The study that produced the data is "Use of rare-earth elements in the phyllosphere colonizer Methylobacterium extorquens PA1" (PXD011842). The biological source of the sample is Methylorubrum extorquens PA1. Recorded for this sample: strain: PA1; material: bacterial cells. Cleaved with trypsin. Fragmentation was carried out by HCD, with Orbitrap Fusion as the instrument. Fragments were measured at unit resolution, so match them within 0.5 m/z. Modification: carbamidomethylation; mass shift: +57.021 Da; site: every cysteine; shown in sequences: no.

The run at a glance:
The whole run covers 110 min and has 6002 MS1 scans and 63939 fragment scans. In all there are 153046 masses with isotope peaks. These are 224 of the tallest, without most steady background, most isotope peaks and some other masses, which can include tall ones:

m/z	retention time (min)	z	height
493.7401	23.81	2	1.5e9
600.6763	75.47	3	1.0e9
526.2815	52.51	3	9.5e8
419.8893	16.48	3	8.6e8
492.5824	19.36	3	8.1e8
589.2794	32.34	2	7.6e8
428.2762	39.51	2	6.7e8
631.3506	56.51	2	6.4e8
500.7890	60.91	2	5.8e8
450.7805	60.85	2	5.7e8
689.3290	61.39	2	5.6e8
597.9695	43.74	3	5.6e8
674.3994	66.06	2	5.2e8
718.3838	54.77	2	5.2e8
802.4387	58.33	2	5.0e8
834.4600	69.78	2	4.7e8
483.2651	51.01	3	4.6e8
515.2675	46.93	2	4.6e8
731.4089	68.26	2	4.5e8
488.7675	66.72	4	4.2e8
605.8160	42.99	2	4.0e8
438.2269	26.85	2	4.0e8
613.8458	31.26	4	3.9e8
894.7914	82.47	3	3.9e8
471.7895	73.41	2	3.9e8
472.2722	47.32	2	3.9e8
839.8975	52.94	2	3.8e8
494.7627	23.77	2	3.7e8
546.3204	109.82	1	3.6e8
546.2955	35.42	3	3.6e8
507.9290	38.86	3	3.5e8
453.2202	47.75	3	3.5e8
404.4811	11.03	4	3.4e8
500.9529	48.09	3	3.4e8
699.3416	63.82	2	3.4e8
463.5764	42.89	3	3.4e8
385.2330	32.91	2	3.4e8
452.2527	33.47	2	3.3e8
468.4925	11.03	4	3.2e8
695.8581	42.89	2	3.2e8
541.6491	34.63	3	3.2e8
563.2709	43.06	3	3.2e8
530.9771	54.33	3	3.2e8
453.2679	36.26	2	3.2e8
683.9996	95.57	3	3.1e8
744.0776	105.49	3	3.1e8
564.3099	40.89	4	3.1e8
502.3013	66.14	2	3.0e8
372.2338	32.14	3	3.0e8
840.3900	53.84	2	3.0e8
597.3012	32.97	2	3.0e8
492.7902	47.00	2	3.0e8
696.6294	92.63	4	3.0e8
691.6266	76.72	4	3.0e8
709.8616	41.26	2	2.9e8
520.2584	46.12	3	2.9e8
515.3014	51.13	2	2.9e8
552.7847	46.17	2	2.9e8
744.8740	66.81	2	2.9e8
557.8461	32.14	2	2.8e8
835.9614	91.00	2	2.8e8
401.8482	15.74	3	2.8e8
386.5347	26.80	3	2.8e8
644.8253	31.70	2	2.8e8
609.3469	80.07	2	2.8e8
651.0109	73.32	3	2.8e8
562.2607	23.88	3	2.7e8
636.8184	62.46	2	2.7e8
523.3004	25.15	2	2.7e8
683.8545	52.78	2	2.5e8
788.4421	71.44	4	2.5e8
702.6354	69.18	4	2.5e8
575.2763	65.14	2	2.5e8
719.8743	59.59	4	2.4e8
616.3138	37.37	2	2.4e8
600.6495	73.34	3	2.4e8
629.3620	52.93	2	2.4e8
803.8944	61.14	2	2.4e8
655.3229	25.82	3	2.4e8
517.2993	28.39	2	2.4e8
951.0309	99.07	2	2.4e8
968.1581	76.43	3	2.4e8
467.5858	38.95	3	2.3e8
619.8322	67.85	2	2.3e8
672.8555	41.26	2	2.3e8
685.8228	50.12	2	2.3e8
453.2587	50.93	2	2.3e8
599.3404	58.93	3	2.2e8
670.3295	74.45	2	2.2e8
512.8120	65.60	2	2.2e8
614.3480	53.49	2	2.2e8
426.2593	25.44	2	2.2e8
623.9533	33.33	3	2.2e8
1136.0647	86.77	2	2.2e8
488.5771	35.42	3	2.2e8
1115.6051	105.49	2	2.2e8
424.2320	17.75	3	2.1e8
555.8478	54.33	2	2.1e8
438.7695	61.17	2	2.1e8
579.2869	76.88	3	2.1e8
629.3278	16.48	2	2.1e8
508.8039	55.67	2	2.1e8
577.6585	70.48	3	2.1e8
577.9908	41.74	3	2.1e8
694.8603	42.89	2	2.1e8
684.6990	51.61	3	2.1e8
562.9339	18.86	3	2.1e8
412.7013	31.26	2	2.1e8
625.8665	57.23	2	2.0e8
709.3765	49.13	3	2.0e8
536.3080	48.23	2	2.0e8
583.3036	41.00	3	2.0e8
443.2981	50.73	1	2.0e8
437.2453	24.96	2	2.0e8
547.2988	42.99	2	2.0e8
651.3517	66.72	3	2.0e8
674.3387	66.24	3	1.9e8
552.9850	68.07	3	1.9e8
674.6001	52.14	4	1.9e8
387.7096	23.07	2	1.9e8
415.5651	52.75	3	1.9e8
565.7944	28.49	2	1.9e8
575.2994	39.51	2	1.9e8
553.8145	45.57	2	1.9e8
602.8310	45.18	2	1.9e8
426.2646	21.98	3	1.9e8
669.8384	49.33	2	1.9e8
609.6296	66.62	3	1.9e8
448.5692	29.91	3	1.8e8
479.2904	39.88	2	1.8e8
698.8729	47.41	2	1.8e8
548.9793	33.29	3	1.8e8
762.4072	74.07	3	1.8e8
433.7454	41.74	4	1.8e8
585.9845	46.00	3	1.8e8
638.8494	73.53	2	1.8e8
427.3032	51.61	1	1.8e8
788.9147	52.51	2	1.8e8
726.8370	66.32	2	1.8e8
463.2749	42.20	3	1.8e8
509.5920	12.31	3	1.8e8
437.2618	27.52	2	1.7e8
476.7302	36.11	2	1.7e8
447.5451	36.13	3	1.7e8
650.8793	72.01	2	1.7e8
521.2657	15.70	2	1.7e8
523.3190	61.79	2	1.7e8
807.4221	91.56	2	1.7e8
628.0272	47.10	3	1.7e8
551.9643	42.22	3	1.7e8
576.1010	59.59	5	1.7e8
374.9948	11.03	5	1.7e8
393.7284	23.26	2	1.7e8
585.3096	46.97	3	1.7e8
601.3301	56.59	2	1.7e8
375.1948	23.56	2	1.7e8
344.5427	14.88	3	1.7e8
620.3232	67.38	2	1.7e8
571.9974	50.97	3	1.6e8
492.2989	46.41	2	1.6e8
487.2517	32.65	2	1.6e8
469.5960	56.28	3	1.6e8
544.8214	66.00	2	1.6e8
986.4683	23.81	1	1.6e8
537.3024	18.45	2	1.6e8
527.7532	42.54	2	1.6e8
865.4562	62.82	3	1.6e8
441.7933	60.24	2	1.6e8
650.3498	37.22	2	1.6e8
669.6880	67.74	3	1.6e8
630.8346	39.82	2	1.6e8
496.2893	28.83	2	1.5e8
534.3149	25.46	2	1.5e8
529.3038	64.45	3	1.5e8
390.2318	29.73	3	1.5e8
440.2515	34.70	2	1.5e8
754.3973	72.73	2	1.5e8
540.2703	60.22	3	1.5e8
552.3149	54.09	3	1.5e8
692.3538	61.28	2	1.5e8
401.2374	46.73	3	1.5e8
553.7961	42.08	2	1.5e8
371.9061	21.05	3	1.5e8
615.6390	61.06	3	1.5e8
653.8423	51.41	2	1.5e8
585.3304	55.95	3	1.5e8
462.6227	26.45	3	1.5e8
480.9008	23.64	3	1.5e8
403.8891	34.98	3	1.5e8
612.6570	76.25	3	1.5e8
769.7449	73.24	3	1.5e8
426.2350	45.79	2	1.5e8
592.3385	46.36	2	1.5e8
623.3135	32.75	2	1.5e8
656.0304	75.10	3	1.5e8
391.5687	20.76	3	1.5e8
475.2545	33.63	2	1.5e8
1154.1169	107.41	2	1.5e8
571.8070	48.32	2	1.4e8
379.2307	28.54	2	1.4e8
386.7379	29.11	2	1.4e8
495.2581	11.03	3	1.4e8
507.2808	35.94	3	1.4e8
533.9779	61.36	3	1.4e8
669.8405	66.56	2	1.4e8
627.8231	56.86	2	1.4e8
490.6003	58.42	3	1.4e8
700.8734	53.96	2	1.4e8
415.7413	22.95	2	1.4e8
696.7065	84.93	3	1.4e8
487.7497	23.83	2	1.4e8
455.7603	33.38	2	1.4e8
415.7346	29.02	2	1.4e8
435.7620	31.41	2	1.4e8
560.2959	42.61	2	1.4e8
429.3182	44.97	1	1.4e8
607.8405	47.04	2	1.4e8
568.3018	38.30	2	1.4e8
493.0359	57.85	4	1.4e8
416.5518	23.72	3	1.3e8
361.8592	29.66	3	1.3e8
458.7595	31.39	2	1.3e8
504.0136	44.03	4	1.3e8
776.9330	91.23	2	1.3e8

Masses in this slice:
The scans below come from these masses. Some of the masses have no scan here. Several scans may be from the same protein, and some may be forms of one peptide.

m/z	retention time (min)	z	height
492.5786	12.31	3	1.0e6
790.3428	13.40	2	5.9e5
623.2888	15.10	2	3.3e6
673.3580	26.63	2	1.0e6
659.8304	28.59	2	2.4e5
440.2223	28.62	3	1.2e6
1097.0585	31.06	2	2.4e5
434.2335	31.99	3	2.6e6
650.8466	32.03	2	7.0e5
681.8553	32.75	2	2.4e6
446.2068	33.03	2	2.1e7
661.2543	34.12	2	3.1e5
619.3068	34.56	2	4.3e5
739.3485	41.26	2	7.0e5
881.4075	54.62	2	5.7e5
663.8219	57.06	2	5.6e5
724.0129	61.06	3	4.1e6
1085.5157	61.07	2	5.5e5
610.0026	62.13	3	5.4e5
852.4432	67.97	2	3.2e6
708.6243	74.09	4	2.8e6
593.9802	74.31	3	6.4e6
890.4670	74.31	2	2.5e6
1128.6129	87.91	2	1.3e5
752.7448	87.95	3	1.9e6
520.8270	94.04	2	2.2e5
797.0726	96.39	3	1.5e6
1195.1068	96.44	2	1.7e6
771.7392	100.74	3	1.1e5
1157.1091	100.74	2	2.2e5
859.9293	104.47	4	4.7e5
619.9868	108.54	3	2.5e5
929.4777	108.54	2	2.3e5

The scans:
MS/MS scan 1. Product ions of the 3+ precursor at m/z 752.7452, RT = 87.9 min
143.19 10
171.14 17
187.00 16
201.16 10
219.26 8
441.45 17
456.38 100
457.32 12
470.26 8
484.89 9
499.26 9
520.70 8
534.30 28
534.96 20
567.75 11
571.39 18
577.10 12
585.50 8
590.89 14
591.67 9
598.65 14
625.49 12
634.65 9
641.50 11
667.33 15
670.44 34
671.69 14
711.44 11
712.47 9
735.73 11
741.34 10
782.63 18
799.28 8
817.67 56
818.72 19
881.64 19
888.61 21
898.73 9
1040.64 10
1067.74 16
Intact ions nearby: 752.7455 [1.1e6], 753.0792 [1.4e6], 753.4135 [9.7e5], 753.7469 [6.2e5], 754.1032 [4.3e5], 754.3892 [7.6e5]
Identified fragments:
  456.38 y4
  571.39 y5
  670.44 y6
  817.67 y7
  888.61 y8
  711.44 b6
  782.63 b7
  881.64 b8
  441.45 b8 2+
  1067.74 b10
  534.30 b10 2+
  590.89 b11 2+
  634.65 b12 2+
  799.28 y7-H2O
  625.49 b12-H2O 2+
  457.32 y4 iso1
  818.72 y7 iso1
Best hit: ACRPLIAVEGLSTAFVDPALR, very strong, 99%

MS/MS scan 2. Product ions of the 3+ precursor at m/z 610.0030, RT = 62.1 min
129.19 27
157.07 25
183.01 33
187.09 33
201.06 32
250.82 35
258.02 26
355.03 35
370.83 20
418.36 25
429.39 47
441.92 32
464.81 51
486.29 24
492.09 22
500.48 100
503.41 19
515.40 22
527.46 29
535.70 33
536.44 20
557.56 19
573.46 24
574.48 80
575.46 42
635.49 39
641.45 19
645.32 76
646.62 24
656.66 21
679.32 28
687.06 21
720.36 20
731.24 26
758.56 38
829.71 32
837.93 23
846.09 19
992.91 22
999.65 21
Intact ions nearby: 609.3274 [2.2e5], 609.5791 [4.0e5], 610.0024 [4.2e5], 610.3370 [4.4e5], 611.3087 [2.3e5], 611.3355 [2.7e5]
Identified fragments:
  418.36 y4
  574.48 y6
  645.32 y7
  758.56 y8
  829.71 y9
  258.02 b2
  429.39 b8 2+
  464.81 b9 2+
  999.65 b10
  500.48 b10 2+
  535.70 b11 2+
  656.66 b14 2+
  129.19 y1-H2O
  486.29 b4 or y11 2+
Best hit: TRLDNAADAAALAGVVTAK, very strong, 99%

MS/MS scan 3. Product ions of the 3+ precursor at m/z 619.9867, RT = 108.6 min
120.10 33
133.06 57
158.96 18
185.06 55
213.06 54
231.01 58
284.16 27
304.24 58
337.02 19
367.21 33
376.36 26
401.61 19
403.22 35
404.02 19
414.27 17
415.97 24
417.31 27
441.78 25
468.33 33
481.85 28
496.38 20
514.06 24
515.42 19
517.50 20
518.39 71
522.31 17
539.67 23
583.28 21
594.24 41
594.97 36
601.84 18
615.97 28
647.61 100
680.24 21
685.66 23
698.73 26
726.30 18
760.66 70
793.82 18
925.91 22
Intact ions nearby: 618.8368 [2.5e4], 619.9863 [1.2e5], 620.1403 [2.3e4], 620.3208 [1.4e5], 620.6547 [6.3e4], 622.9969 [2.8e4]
Identified fragments:
  304.24 y2
  417.31 y3
  518.39 y4
  647.61 y5
  760.66 y6
  231.01 b2
  514.06 b5
  726.30 b7
  496.38 b5-H2O
Best hit: DDPDAVLATTVLETIER, very strong, 99%

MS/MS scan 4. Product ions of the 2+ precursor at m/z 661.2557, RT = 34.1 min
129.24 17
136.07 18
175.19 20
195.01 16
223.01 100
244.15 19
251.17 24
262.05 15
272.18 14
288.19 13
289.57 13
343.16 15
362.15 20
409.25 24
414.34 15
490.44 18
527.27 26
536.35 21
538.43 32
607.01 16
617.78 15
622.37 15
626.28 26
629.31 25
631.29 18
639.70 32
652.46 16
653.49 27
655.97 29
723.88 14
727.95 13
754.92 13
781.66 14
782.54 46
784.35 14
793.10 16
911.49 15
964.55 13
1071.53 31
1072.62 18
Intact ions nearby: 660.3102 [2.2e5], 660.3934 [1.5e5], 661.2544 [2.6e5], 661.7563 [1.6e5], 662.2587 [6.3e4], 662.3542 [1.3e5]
Identified fragments:
  175.19 y1
  262.05 y2
  409.25 y3
  538.43 y4
  653.49 y5
  782.54 y6
  911.49 y7
  1071.53 y8
  536.35 y8 2+
  617.78 y9 2+
  251.17 b2
  784.35 b6
  244.15 y2-H2O
  223.01 a2
  652.46 precursor-H2O 2+
  136.07 Y immonium
  1072.62 y8 iso1
Best hit: SYCEEDEFSR, very strong, 99%

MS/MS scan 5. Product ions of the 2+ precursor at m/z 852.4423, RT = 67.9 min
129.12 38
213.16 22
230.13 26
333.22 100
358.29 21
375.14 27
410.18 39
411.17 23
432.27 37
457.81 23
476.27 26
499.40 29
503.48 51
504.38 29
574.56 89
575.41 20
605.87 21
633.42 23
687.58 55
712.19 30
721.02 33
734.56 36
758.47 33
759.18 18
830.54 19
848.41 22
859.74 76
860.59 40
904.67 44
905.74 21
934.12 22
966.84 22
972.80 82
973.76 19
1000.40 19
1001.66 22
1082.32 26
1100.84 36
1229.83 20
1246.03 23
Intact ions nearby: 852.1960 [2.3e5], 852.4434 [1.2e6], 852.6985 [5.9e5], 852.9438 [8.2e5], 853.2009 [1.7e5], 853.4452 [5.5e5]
Identified fragments:
  333.22 y3
  432.27 y4
  503.48 y5
  574.56 y6
  687.58 y7
  758.47 y8
  859.74 y9
  972.80 y10
  1100.84 y11
  375.14 b3
  476.27 b4
  358.29 b3-NH3
  575.41 y6 iso1
  860.59 y9 iso1
  973.76 y10 iso1
Best hit: MDQTQQLTALAAVSAR, very strong, 99%

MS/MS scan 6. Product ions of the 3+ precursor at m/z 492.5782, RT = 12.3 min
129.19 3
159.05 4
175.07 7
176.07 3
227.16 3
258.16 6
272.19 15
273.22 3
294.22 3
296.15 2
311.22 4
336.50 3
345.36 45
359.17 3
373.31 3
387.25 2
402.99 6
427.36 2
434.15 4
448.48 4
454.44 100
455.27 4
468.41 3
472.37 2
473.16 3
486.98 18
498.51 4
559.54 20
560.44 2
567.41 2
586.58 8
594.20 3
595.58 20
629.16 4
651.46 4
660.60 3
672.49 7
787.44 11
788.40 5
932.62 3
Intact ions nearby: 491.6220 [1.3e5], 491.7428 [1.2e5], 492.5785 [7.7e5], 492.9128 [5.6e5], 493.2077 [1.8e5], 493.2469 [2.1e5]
Identified fragments:
  345.36 y6 2+
  402.99 y7 2+
  559.54 y10 2+
  454.44 y12 3+
  359.17 b3
  272.19 b5 2+
  787.44 b7
  651.46 b12 2+
  427.36 y3-NH3
  486.98 precursor-H2O 3+
  788.40 b7 iso1
Best hit: DSRPSEDSSAIRR, very strong, 99%

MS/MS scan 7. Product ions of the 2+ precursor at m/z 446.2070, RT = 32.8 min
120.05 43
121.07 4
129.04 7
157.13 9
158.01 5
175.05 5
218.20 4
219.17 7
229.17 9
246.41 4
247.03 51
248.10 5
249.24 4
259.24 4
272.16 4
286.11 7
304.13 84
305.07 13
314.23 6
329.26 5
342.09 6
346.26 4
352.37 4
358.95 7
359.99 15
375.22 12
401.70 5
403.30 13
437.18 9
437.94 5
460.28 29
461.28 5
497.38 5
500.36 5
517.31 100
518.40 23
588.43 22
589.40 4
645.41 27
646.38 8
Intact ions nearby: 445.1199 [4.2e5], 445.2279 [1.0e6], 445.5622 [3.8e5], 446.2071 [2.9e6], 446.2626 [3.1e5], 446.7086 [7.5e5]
Identified fragments:
  175.05 y1
  517.31 y4
  259.24 y4 2+
  588.43 y5
  375.22 b4
  157.13 y1-H2O
  500.36 y4-NH3
  304.13 b3 or y2
  437.18 precursor-H2O 2+
  518.40 y4 iso1
  589.40 y5 iso1
Best hit: GDMARGER, moderate, 75% or another sequence or form, very weak, 25%

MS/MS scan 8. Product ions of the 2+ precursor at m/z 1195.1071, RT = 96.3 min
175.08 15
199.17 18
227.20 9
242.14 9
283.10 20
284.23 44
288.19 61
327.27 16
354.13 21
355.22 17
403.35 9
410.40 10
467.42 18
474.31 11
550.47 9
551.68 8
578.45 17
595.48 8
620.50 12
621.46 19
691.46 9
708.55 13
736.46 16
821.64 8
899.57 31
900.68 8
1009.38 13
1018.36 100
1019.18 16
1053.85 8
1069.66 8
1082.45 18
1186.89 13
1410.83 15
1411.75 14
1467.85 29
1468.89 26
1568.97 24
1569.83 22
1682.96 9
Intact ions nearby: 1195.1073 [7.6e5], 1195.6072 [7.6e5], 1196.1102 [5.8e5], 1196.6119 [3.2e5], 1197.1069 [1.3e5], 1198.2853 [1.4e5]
Identified fragments:
  175.08 y1
  288.19 y2
  403.35 y3
  474.31 y4
  621.46 y5
  736.46 y6
  899.57 y7
  1069.66 y9
  1410.83 y12
  1467.85 y13
  1568.97 y14
  1018.36 y19 2+
  1053.85 y20 2+
  1082.45 y21 2+
  227.20 b2
  284.23 b3
  708.55 b8
  821.64 b9
  1009.38 y19-H2O 2+
  620.50 b7-NH3
  691.46 b8-NH3
  199.17 a2
  327.27 a4
  900.68 y7 iso1
  1411.75 y12 iso1
  1468.89 y13 iso1
  1569.83 y14 iso1
Best hit: LIGAPANALTGPDEAVYDFADIR, very strong, 99%

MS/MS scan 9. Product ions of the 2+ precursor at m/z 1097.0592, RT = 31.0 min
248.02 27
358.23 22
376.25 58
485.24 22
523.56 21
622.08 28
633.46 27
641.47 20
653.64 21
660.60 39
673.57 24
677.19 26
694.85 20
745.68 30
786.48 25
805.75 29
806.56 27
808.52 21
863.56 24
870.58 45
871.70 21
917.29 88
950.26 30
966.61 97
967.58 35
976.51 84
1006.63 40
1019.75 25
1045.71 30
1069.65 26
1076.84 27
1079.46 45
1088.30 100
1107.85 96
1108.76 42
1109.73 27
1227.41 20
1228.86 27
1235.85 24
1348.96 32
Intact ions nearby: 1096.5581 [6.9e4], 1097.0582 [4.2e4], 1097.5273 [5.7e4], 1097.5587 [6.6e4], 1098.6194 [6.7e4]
Identified fragments: none
Best hit: unknown

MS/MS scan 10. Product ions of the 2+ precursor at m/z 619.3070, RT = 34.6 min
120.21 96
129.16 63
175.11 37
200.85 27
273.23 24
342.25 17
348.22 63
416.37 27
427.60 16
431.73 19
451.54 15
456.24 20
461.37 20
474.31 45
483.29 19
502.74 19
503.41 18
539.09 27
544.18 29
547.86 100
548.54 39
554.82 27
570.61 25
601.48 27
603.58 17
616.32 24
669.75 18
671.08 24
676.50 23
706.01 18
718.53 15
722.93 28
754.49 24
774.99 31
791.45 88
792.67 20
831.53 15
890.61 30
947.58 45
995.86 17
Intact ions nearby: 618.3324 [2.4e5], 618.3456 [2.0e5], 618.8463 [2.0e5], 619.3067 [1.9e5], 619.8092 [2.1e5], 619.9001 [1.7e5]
Identified fragments: none
Best hit: unidentified

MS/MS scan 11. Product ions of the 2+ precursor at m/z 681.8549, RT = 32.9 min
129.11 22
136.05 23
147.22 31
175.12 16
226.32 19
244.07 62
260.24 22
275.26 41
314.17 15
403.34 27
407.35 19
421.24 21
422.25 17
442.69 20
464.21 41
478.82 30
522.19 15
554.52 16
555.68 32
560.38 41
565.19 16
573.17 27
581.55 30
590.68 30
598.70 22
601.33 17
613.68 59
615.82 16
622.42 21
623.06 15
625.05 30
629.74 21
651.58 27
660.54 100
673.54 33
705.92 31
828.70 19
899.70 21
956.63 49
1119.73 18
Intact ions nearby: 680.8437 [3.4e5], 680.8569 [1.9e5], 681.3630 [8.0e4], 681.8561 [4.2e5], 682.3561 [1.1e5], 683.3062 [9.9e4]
Identified fragments: none
Best hit: unassigned

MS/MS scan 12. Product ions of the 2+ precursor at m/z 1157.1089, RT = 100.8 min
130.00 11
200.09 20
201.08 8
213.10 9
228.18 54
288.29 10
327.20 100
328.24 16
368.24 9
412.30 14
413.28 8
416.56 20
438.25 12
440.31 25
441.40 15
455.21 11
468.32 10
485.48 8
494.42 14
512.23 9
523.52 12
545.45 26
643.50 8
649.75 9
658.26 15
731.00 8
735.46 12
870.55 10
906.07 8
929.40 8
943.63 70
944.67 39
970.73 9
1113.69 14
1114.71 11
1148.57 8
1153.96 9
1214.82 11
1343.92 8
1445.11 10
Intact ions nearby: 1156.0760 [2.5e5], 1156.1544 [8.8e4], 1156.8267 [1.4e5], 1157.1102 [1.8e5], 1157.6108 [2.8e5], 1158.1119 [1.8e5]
Identified fragments:
  288.29 y2
  416.56 y4
  545.45 y5
  658.26 y6
  943.63 y9
  1113.69 y11
  1214.82 y12
  1343.92 y13
  228.18 b2
  327.20 b3
  440.31 b4
  970.73 b9
  494.42 b5-NH3
  200.09 a2
  412.30 a4
  944.67 y9 iso1
  1114.71 y11 iso1
Best hit: NLVLAGDWTETGLPSTIEGAIR, very strong, 99%

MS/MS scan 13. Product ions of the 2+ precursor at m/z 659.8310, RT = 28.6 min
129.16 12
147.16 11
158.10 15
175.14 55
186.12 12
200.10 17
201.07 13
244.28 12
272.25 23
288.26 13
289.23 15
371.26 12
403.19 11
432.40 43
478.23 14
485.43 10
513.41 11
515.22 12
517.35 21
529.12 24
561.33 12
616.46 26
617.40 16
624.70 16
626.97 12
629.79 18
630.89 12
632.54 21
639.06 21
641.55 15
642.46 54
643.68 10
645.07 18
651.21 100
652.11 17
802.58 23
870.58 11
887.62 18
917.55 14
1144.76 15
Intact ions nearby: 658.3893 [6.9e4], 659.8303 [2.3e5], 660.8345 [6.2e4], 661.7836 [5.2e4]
Identified fragments:
  175.14 y1
  288.26 y2
  432.40 y4
  561.33 y5
  802.58 y7
  917.55 y8
  517.35 b4
  887.62 b7
  1144.76 b10
  870.58 b7-NH3
  651.21 precursor-H2O 2+
Best hit: MNRDQIEGSLR, very strong, 99%

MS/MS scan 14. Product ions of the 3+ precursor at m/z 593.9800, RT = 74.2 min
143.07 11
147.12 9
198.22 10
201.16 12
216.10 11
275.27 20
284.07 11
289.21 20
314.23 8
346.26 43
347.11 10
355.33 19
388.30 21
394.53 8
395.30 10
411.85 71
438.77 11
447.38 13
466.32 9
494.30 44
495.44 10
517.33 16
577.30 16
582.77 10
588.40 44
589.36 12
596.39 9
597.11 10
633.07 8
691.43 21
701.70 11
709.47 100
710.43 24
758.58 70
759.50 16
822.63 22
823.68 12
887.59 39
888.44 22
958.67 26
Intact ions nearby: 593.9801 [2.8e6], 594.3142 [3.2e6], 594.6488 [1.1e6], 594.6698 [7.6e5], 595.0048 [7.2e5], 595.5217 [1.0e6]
Identified fragments:
  147.12 y1
  275.27 y3
  388.30 y4
  517.33 y5
  588.40 y6
  758.58 y8
  887.59 y9
  958.67 y10
  395.30 b4
  198.22 b4 2+
  494.30 b5
  709.47 b7
  355.33 b7 2+
  411.85 b8 2+
  447.38 b9 2+
  597.11 b12 2+
  577.30 b6-H2O
  691.43 b7-H2O
  466.32 a5
  495.44 b5 iso1
  589.36 y6 iso1
  710.43 b7 iso1
  759.50 y8 iso1
  888.44 y9 iso1
Best hit: HDAAVTNLAEGLAELGAK, very strong, 99%

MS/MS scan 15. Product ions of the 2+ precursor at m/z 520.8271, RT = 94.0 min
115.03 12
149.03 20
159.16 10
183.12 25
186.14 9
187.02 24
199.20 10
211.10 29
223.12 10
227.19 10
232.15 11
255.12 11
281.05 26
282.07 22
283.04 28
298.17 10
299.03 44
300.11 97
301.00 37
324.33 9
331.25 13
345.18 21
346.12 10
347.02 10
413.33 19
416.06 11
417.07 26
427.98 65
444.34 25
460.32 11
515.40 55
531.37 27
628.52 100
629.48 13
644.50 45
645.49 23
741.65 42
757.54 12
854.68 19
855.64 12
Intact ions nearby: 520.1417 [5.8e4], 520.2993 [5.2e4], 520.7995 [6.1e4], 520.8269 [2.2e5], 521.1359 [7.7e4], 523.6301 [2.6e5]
Identified fragments:
  232.15 y2
  331.25 y3
  444.34 y4
  515.40 y5
  628.52 y6
  741.65 y7
  854.68 y8
  427.98 y8 2+
  187.02 b2
  300.11 b3
  413.33 b4
  159.16 a2
  629.48 y6 iso1
  855.64 y8 iso1
Best hit: DALILALVGR, very strong, 99%

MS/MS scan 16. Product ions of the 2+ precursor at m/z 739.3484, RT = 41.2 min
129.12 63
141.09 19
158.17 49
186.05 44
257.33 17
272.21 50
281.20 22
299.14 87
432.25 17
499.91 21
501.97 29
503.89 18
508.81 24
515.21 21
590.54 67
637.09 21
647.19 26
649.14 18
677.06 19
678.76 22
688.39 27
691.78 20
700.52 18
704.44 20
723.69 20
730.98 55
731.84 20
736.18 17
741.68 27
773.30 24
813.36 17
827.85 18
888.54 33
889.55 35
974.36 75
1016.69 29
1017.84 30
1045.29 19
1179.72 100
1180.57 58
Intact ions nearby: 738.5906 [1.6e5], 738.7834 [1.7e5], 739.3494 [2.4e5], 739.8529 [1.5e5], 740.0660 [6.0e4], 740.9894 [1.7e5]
Identified fragments:
  773.30 y6
  888.54 y7
  1016.69 y8
  508.81 y8 2+
  1179.72 y9
  647.19 y10 2+
  186.05 b2
  299.14 b3
  590.54 b5
  499.91 y8-H2O 2+
  281.20 b3-H2O
  688.39 b6-NH3
  158.17 a2
  1180.57 y9 iso1
Best hit: NAIYKDAGYCFR, strong, 90%

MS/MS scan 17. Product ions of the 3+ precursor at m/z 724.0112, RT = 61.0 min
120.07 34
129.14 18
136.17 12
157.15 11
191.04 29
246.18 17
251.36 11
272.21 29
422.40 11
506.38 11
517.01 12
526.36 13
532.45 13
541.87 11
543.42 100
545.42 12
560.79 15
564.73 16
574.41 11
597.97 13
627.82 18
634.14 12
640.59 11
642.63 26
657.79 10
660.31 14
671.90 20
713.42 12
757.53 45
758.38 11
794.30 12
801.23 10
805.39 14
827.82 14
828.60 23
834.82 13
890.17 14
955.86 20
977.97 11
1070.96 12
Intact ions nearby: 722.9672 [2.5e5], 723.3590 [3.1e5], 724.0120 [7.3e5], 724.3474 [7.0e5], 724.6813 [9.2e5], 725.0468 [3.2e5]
Identified fragments:
  246.18 y2
  543.42 y5
  272.21 y5 2+
  642.63 y6
  757.53 y7
  828.60 y8
  671.90 b12 2+
  157.15 y1-H2O
  526.36 y5-NH3
  541.87 b10-H2O 2+
  506.38 a6
  805.39 b8-NH3 or b15-H2O 2+
  120.07 F immonium
  136.17 Y immonium
  758.38 y7 iso1
Best hit: AFGNSGCKYDELADVPLSAR, strong, 90%

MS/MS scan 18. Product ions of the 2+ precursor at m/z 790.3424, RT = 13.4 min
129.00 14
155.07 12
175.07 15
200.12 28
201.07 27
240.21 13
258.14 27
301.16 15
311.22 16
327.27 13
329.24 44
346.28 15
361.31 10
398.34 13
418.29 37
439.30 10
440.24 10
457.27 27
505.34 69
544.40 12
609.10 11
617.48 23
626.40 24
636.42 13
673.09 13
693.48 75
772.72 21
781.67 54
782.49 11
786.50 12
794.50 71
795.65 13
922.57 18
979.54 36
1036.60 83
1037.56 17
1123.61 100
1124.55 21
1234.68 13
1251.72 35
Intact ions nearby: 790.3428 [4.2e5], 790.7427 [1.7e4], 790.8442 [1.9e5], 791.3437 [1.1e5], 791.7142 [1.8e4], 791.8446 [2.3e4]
Identified fragments:
  175.07 y1
  361.31 y3
  418.29 y4
  505.34 y5
  636.42 y6
  693.48 y7
  794.50 y8
  922.57 y9
  979.54 y10
  1036.60 y11
  1123.61 y12
  1251.72 y13
  626.40 y13 2+
  129.00 b2
  200.12 b3
  329.24 b4
  457.27 b5
  544.40 b6
  786.50 b9
  1234.68 y13-NH3
  617.48 y13-H2O 2+
  311.22 b4-H2O
  439.30 b5-H2O
  301.16 a4
  781.67 precursor-H2O 2+
  795.65 y8 iso1
  1037.56 y11 iso1
  1124.55 y12 iso1
Best hit: AGAEQSGGQTGMSGGER, very strong, 99%

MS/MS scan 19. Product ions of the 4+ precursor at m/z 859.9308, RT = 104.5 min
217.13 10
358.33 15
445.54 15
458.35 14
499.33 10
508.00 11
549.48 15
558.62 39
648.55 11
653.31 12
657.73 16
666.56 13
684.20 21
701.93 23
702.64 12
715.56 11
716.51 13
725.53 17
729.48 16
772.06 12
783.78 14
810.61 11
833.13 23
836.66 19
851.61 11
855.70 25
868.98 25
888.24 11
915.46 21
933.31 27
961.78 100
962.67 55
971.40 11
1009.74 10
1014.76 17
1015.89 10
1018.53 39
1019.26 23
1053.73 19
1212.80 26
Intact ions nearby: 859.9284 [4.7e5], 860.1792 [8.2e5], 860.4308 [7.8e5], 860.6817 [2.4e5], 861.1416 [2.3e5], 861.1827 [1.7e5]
Identified fragments:
  783.78 y14 2+
  833.13 y15 2+
  933.31 y17 2+
  961.78 y18 2+
  1018.53 y19 2+
  1053.73 y20 2+
  729.48 b7
  915.46 b9
  1014.76 b10
  508.00 b10 2+
  558.62 b11 2+
  666.56 b13 2+
  701.93 b14 2+
  851.61 b17 2+
  458.35 b9 2+ or a4
  855.70 precursor-H2O 4+
  1015.89 b10 iso1
Best hit: RLESGGEGEVTSEAIGEAVMEGLKGLDDVAYVR, strong, 90%

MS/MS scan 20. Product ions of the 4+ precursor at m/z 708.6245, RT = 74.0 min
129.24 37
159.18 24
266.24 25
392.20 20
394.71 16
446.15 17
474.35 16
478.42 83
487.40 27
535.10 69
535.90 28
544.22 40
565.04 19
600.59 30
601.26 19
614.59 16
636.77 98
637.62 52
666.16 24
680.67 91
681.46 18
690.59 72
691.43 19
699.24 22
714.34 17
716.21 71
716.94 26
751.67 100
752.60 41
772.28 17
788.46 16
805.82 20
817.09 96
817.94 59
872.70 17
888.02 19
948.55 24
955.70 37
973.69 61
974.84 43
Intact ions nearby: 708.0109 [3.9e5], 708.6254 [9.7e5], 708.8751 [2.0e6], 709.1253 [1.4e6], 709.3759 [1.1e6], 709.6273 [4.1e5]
Identified fragments:
  680.67 y14 2+
  716.21 y15 2+
  751.67 y16 2+
  817.09 y17 2+
  690.59 b6
  544.22 b10 2+
  600.59 b11 2+
  129.24 y1-H2O
  487.40 b9 2+ or y10 2+
  955.70 b9-H2O or y10-H2O
  973.69 y10 or b9
Best hit: ARDYLAPVSLLMAASGNKPGQSGTIGEK, strong, 90%

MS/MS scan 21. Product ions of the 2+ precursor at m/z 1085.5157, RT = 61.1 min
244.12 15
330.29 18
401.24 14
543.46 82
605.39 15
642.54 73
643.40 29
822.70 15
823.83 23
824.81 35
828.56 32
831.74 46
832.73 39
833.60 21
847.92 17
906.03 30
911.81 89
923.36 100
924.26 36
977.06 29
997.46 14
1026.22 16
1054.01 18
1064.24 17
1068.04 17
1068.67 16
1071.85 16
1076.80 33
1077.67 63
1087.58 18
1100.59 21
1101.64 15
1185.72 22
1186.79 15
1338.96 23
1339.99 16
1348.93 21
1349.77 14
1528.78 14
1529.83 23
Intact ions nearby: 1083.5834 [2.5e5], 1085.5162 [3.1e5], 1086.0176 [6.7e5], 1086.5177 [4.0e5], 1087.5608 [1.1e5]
Same neutral mass as scan 17, at another charge and at about the same time. Shared peaks include that scan's y5, y6 and y8.
Identified fragments:
  543.46 y5
  642.54 y6
  828.56 y8
  1185.72 y11
  1348.93 y12
  1100.59 b10
  1528.78 b14
  1076.80 precursor-H2O 2+
  643.40 y6 iso1
  1101.64 b10 iso1
  1186.79 y11 iso1
  1349.77 y12 iso1
Best hit: AFGNSGCKYDELADVPLSAR, strong, 90%

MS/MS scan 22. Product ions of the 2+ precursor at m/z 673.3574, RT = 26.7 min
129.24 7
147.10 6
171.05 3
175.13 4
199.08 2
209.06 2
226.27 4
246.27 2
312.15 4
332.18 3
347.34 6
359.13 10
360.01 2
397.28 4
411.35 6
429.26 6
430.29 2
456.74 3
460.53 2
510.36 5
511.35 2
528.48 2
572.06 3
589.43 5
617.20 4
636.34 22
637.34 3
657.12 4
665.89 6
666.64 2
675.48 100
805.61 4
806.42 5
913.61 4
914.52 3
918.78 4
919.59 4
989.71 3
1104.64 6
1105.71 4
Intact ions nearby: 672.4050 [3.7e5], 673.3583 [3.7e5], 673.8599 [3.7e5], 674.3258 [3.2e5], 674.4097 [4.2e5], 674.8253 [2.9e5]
Identified fragments: none
Best hit: no reliable match

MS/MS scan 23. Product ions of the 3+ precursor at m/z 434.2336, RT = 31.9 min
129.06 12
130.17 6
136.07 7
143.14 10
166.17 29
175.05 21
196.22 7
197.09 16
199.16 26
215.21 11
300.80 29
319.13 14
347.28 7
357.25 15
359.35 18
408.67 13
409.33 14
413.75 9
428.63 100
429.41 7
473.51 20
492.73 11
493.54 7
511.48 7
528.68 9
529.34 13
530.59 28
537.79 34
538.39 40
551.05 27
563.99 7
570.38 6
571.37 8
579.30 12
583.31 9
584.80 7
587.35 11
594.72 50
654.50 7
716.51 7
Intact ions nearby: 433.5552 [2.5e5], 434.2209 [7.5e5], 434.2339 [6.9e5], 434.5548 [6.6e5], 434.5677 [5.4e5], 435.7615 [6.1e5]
Identified fragments:
  175.05 y1
  359.35 y3
  408.67 y7 2+
  473.51 y8 2+
  537.79 y9 2+
  594.72 y10 2+
  563.99 b10 2+
  199.16 a2
  528.68 b9 2+ or y9-H2O 2+
  428.63 precursor-H2O 3+
Best hit: LLEEGREDLAR, very strong, 99%

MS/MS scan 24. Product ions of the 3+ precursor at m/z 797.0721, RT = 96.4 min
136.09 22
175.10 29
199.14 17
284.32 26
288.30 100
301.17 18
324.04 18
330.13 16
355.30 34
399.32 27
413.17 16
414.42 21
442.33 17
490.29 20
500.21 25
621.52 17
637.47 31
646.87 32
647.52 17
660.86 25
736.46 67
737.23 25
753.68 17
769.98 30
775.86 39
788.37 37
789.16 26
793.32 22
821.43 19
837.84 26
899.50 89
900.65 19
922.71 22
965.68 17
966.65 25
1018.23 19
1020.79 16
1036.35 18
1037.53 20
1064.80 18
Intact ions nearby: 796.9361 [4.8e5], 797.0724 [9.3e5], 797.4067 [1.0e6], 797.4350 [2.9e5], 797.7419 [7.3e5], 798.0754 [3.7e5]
The same neutral mass as scan 8, in a different charge state and at about the same time. Recurring here: that scan's b3, b9, y1, y2, y5, y6, y7 and y19 2+.
Identified fragments:
  175.10 y1
  288.30 y2
  621.52 y5
  736.46 y6
  899.50 y7
  1018.23 y19 2+
  284.32 b3
  355.30 b4
  637.47 b7
  821.43 b9
  922.71 b10
  490.29 b11 2+
  660.86 b14 2+
  136.09 Y immonium
  900.65 y7 iso1
Best hit: LIGAPANALTGPDEAVYDFADIR, very strong, 99%

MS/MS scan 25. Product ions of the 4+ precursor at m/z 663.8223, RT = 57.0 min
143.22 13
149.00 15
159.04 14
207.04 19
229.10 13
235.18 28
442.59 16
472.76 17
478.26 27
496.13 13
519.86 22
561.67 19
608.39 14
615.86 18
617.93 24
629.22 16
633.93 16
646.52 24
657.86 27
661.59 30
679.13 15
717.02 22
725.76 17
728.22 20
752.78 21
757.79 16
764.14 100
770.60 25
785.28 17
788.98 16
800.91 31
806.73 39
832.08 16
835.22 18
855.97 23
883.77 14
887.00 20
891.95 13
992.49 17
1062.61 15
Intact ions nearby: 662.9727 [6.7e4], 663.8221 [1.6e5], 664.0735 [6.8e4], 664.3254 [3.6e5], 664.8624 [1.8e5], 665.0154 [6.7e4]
Identified fragments: none
Best hit: not identified

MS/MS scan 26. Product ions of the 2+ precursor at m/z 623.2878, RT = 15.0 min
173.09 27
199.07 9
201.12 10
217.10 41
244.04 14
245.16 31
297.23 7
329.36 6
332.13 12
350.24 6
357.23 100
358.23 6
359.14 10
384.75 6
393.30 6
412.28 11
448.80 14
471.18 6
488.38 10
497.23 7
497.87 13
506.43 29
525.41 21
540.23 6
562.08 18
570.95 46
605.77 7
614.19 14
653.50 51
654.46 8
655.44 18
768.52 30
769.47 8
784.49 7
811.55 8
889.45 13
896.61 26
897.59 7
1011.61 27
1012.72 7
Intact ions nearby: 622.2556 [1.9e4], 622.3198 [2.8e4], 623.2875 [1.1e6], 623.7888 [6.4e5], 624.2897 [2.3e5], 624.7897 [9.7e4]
Identified fragments:
  350.24 y3
  889.45 y8
  201.12 b2
  357.23 b3
  525.41 b5
  653.50 b6
  768.52 b7
  384.75 b7 2+
  896.61 b8
  448.80 b8 2+
  1011.61 b9
  506.43 b9 2+
  332.13 y3-H2O
  173.09 a2
  329.36 a3
  570.95 b10 2+ or y10-H2O 2+
  614.19 precursor-H2O 2+
  358.23 b3 iso1
  654.46 b6 iso1
  769.47 b7 iso1
  897.59 b8 iso1
  1012.72 b9 iso1
Best hit: SLRPAQDQDES, very strong, 99%

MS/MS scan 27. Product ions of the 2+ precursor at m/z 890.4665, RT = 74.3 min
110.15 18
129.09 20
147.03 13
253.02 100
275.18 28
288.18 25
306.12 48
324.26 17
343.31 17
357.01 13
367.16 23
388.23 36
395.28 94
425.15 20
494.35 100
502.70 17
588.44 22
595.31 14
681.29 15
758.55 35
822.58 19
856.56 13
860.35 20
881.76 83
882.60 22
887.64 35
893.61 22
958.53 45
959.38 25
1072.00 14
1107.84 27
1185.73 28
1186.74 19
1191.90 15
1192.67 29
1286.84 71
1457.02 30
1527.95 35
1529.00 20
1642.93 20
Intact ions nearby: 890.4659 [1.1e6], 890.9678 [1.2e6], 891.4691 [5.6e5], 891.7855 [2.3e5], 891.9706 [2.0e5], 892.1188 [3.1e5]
Same neutral mass as scan 14, in a different charge state and at about the same time. Shared peaks include that scan's b5, y1, y3, y4, y6, y8, y9 and y10.
Identified fragments:
  147.03 y1
  275.18 y3
  388.23 y4
  588.44 y6
  758.55 y8
  887.64 y9
  958.53 y10
  1185.73 y12
  1286.84 y13
  1457.02 y15
  1527.95 y16
  1642.93 y17
  253.02 b2
  324.26 b3
  395.28 b4
  494.35 b5
  595.31 b6
  822.58 b8
  893.61 b9
  1192.67 b12
  306.12 b3-H2O
  367.16 a4
  681.29 a7
  881.76 precursor-H2O 2+
  959.38 y10 iso1
  1186.74 y12 iso1
  1529.00 y16 iso1
Best hit: HDAAVTNLAEGLAELGAK, very strong, 99%

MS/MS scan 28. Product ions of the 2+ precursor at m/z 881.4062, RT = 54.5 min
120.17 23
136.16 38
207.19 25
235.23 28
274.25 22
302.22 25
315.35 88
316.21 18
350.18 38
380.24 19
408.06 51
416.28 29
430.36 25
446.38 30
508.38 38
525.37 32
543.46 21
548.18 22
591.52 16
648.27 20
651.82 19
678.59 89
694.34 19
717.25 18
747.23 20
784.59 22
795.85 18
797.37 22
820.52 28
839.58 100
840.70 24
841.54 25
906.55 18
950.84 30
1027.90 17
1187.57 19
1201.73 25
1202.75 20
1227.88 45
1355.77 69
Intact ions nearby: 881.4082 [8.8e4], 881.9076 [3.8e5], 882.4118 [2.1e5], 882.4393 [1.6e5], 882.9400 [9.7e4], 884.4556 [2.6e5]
Identified fragments:
  315.35 y3
  430.36 y4
  543.46 y5
  839.58 y8
  235.23 b2
  350.18 b3
  525.37 y5-H2O
  207.19 a2
  508.38 a4
  840.70 y8 iso1
Best hit: YADWDGSQPAQIDPAK, strong, 90%

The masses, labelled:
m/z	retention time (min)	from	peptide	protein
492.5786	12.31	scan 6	DSRPSEDSSAIRR	nrdR
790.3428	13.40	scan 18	AGAEQSGGQTGMSGGER	Tetratricopeptide TPR_4 (B7L121)
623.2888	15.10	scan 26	SLRPAQDQDES	Uncharacterized protein (A0A1S1P8M5)
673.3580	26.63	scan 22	unassigned	-
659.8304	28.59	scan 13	MNRDQIEGSLR	CsbD family protein (A0A1S1P5S2)
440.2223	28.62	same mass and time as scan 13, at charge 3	MNRDQIEGSLR	CsbD family protein (A0A1S1P5S2)
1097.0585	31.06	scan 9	unassigned	-
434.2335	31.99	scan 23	LLEEGREDLAR	hpnE
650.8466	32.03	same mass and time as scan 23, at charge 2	LLEEGREDLAR	hpnE
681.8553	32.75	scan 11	unassigned	-
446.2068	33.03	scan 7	GDMARGER (uncertain)	Tetratricopeptide TPR_4 (B7L121), if the peptide is right
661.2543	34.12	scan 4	SYCEEDEFSR	TetR/AcrR family transcriptional regulator (A0AAX3WD89)
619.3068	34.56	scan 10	unassigned	-
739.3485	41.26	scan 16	NAIYKDAGYCFR	YARHG domain-containing protein (A0AAX3WAU8)
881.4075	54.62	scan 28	YADWDGSQPAQIDPAK	Phosphomannomutase (A0AAX3WJV9)
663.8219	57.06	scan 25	unassigned	-
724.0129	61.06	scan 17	AFGNSGCKYDELADVPLSAR	YARHG domain-containing protein (A0AAX3WAU8)
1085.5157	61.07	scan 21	AFGNSGCKYDELADVPLSAR	YARHG domain-containing protein (A0AAX3WAU8)
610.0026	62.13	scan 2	TRLDNAADAAALAGVVTAK	Phosphomannomutase (A0AAX3WJV9)
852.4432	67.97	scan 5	MDQTQQLTALAAVSAR	Uncharacterized protein (A0A1S1P8M5)
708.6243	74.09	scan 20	ARDYLAPVSLLMAASGNKPGQSGTIGEK	hpnE
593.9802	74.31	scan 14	HDAAVTNLAEGLAELGAK	Uncharacterized protein (A0A1S1P8M5)
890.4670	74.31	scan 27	HDAAVTNLAEGLAELGAK	Uncharacterized protein (A0A1S1P8M5)
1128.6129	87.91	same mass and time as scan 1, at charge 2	ACRPLIAVEGLSTAFVDPALR	hpnE
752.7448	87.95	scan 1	ACRPLIAVEGLSTAFVDPALR	hpnE
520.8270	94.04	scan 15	DALILALVGR	TetR/AcrR family transcriptional regulator (A0AAX3WD89)
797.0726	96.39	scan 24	LIGAPANALTGPDEAVYDFADIR	hpnE
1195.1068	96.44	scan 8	LIGAPANALTGPDEAVYDFADIR	hpnE
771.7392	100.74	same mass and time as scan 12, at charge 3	NLVLAGDWTETGLPSTIEGAIR	hpnE
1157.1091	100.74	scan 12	NLVLAGDWTETGLPSTIEGAIR	hpnE
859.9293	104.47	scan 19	RLESGGEGEVTSEAIGEAVMEGLKGLDDVAYVR	nrdR
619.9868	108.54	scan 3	DDPDAVLATTVLETIER	Uncharacterized protein (A0A1S1P8M5)
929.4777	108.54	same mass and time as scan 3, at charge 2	DDPDAVLATTVLETIER	Uncharacterized protein (A0A1S1P8M5)

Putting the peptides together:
- Scans 1, 8, 12, 20, 23 and 24: 5 peptides of Hydroxysqualene dehydroxylase HpnE (hpnE, A0AAX3WMP7, Methylorubrum extorquens). These scans cover residues 73-95, 125-152, 198-218, 330-340 and 388-409 of its 433 residues.
- Scans 2 and 28: 2 peptides of Phosphomannomutase (KEC54_04665, A0AAX3WJV9, Methylorubrum extorquens). These scans cover residues 55-73 and 377-392 of its 477 residues.
- Scans 3, 5, 14, 26 and 27: 4 peptides of Uncharacterized protein (BK022_04880, A0A1S1P8M5, Methylorubrum extorquens). These scans cover residues 1-34 and 75-102 of its 102 residues.
- Scans 4 and 15: 2 peptides of TetR/AcrR family transcriptional regulator (KEC54_24275, A0AAX3WD89, Methylorubrum extorquens). These scans cover residues 56-65 and 99-108 of its 186 residues.
- Scans 6 and 19: 2 peptides of Transcriptional repressor NrdR (nrdR, A9VYW5, Methylorubrum extorquens). These scans cover residues 15-27 and 94-126 of its 185 residues.
- Scans 16, 17 and 21: 2 peptides of YARHG domain-containing protein (KEC54_14400, A0AAX3WAU8, Methylorubrum extorquens). These scans cover residues 31-42 and 49-68 of its 87 residues.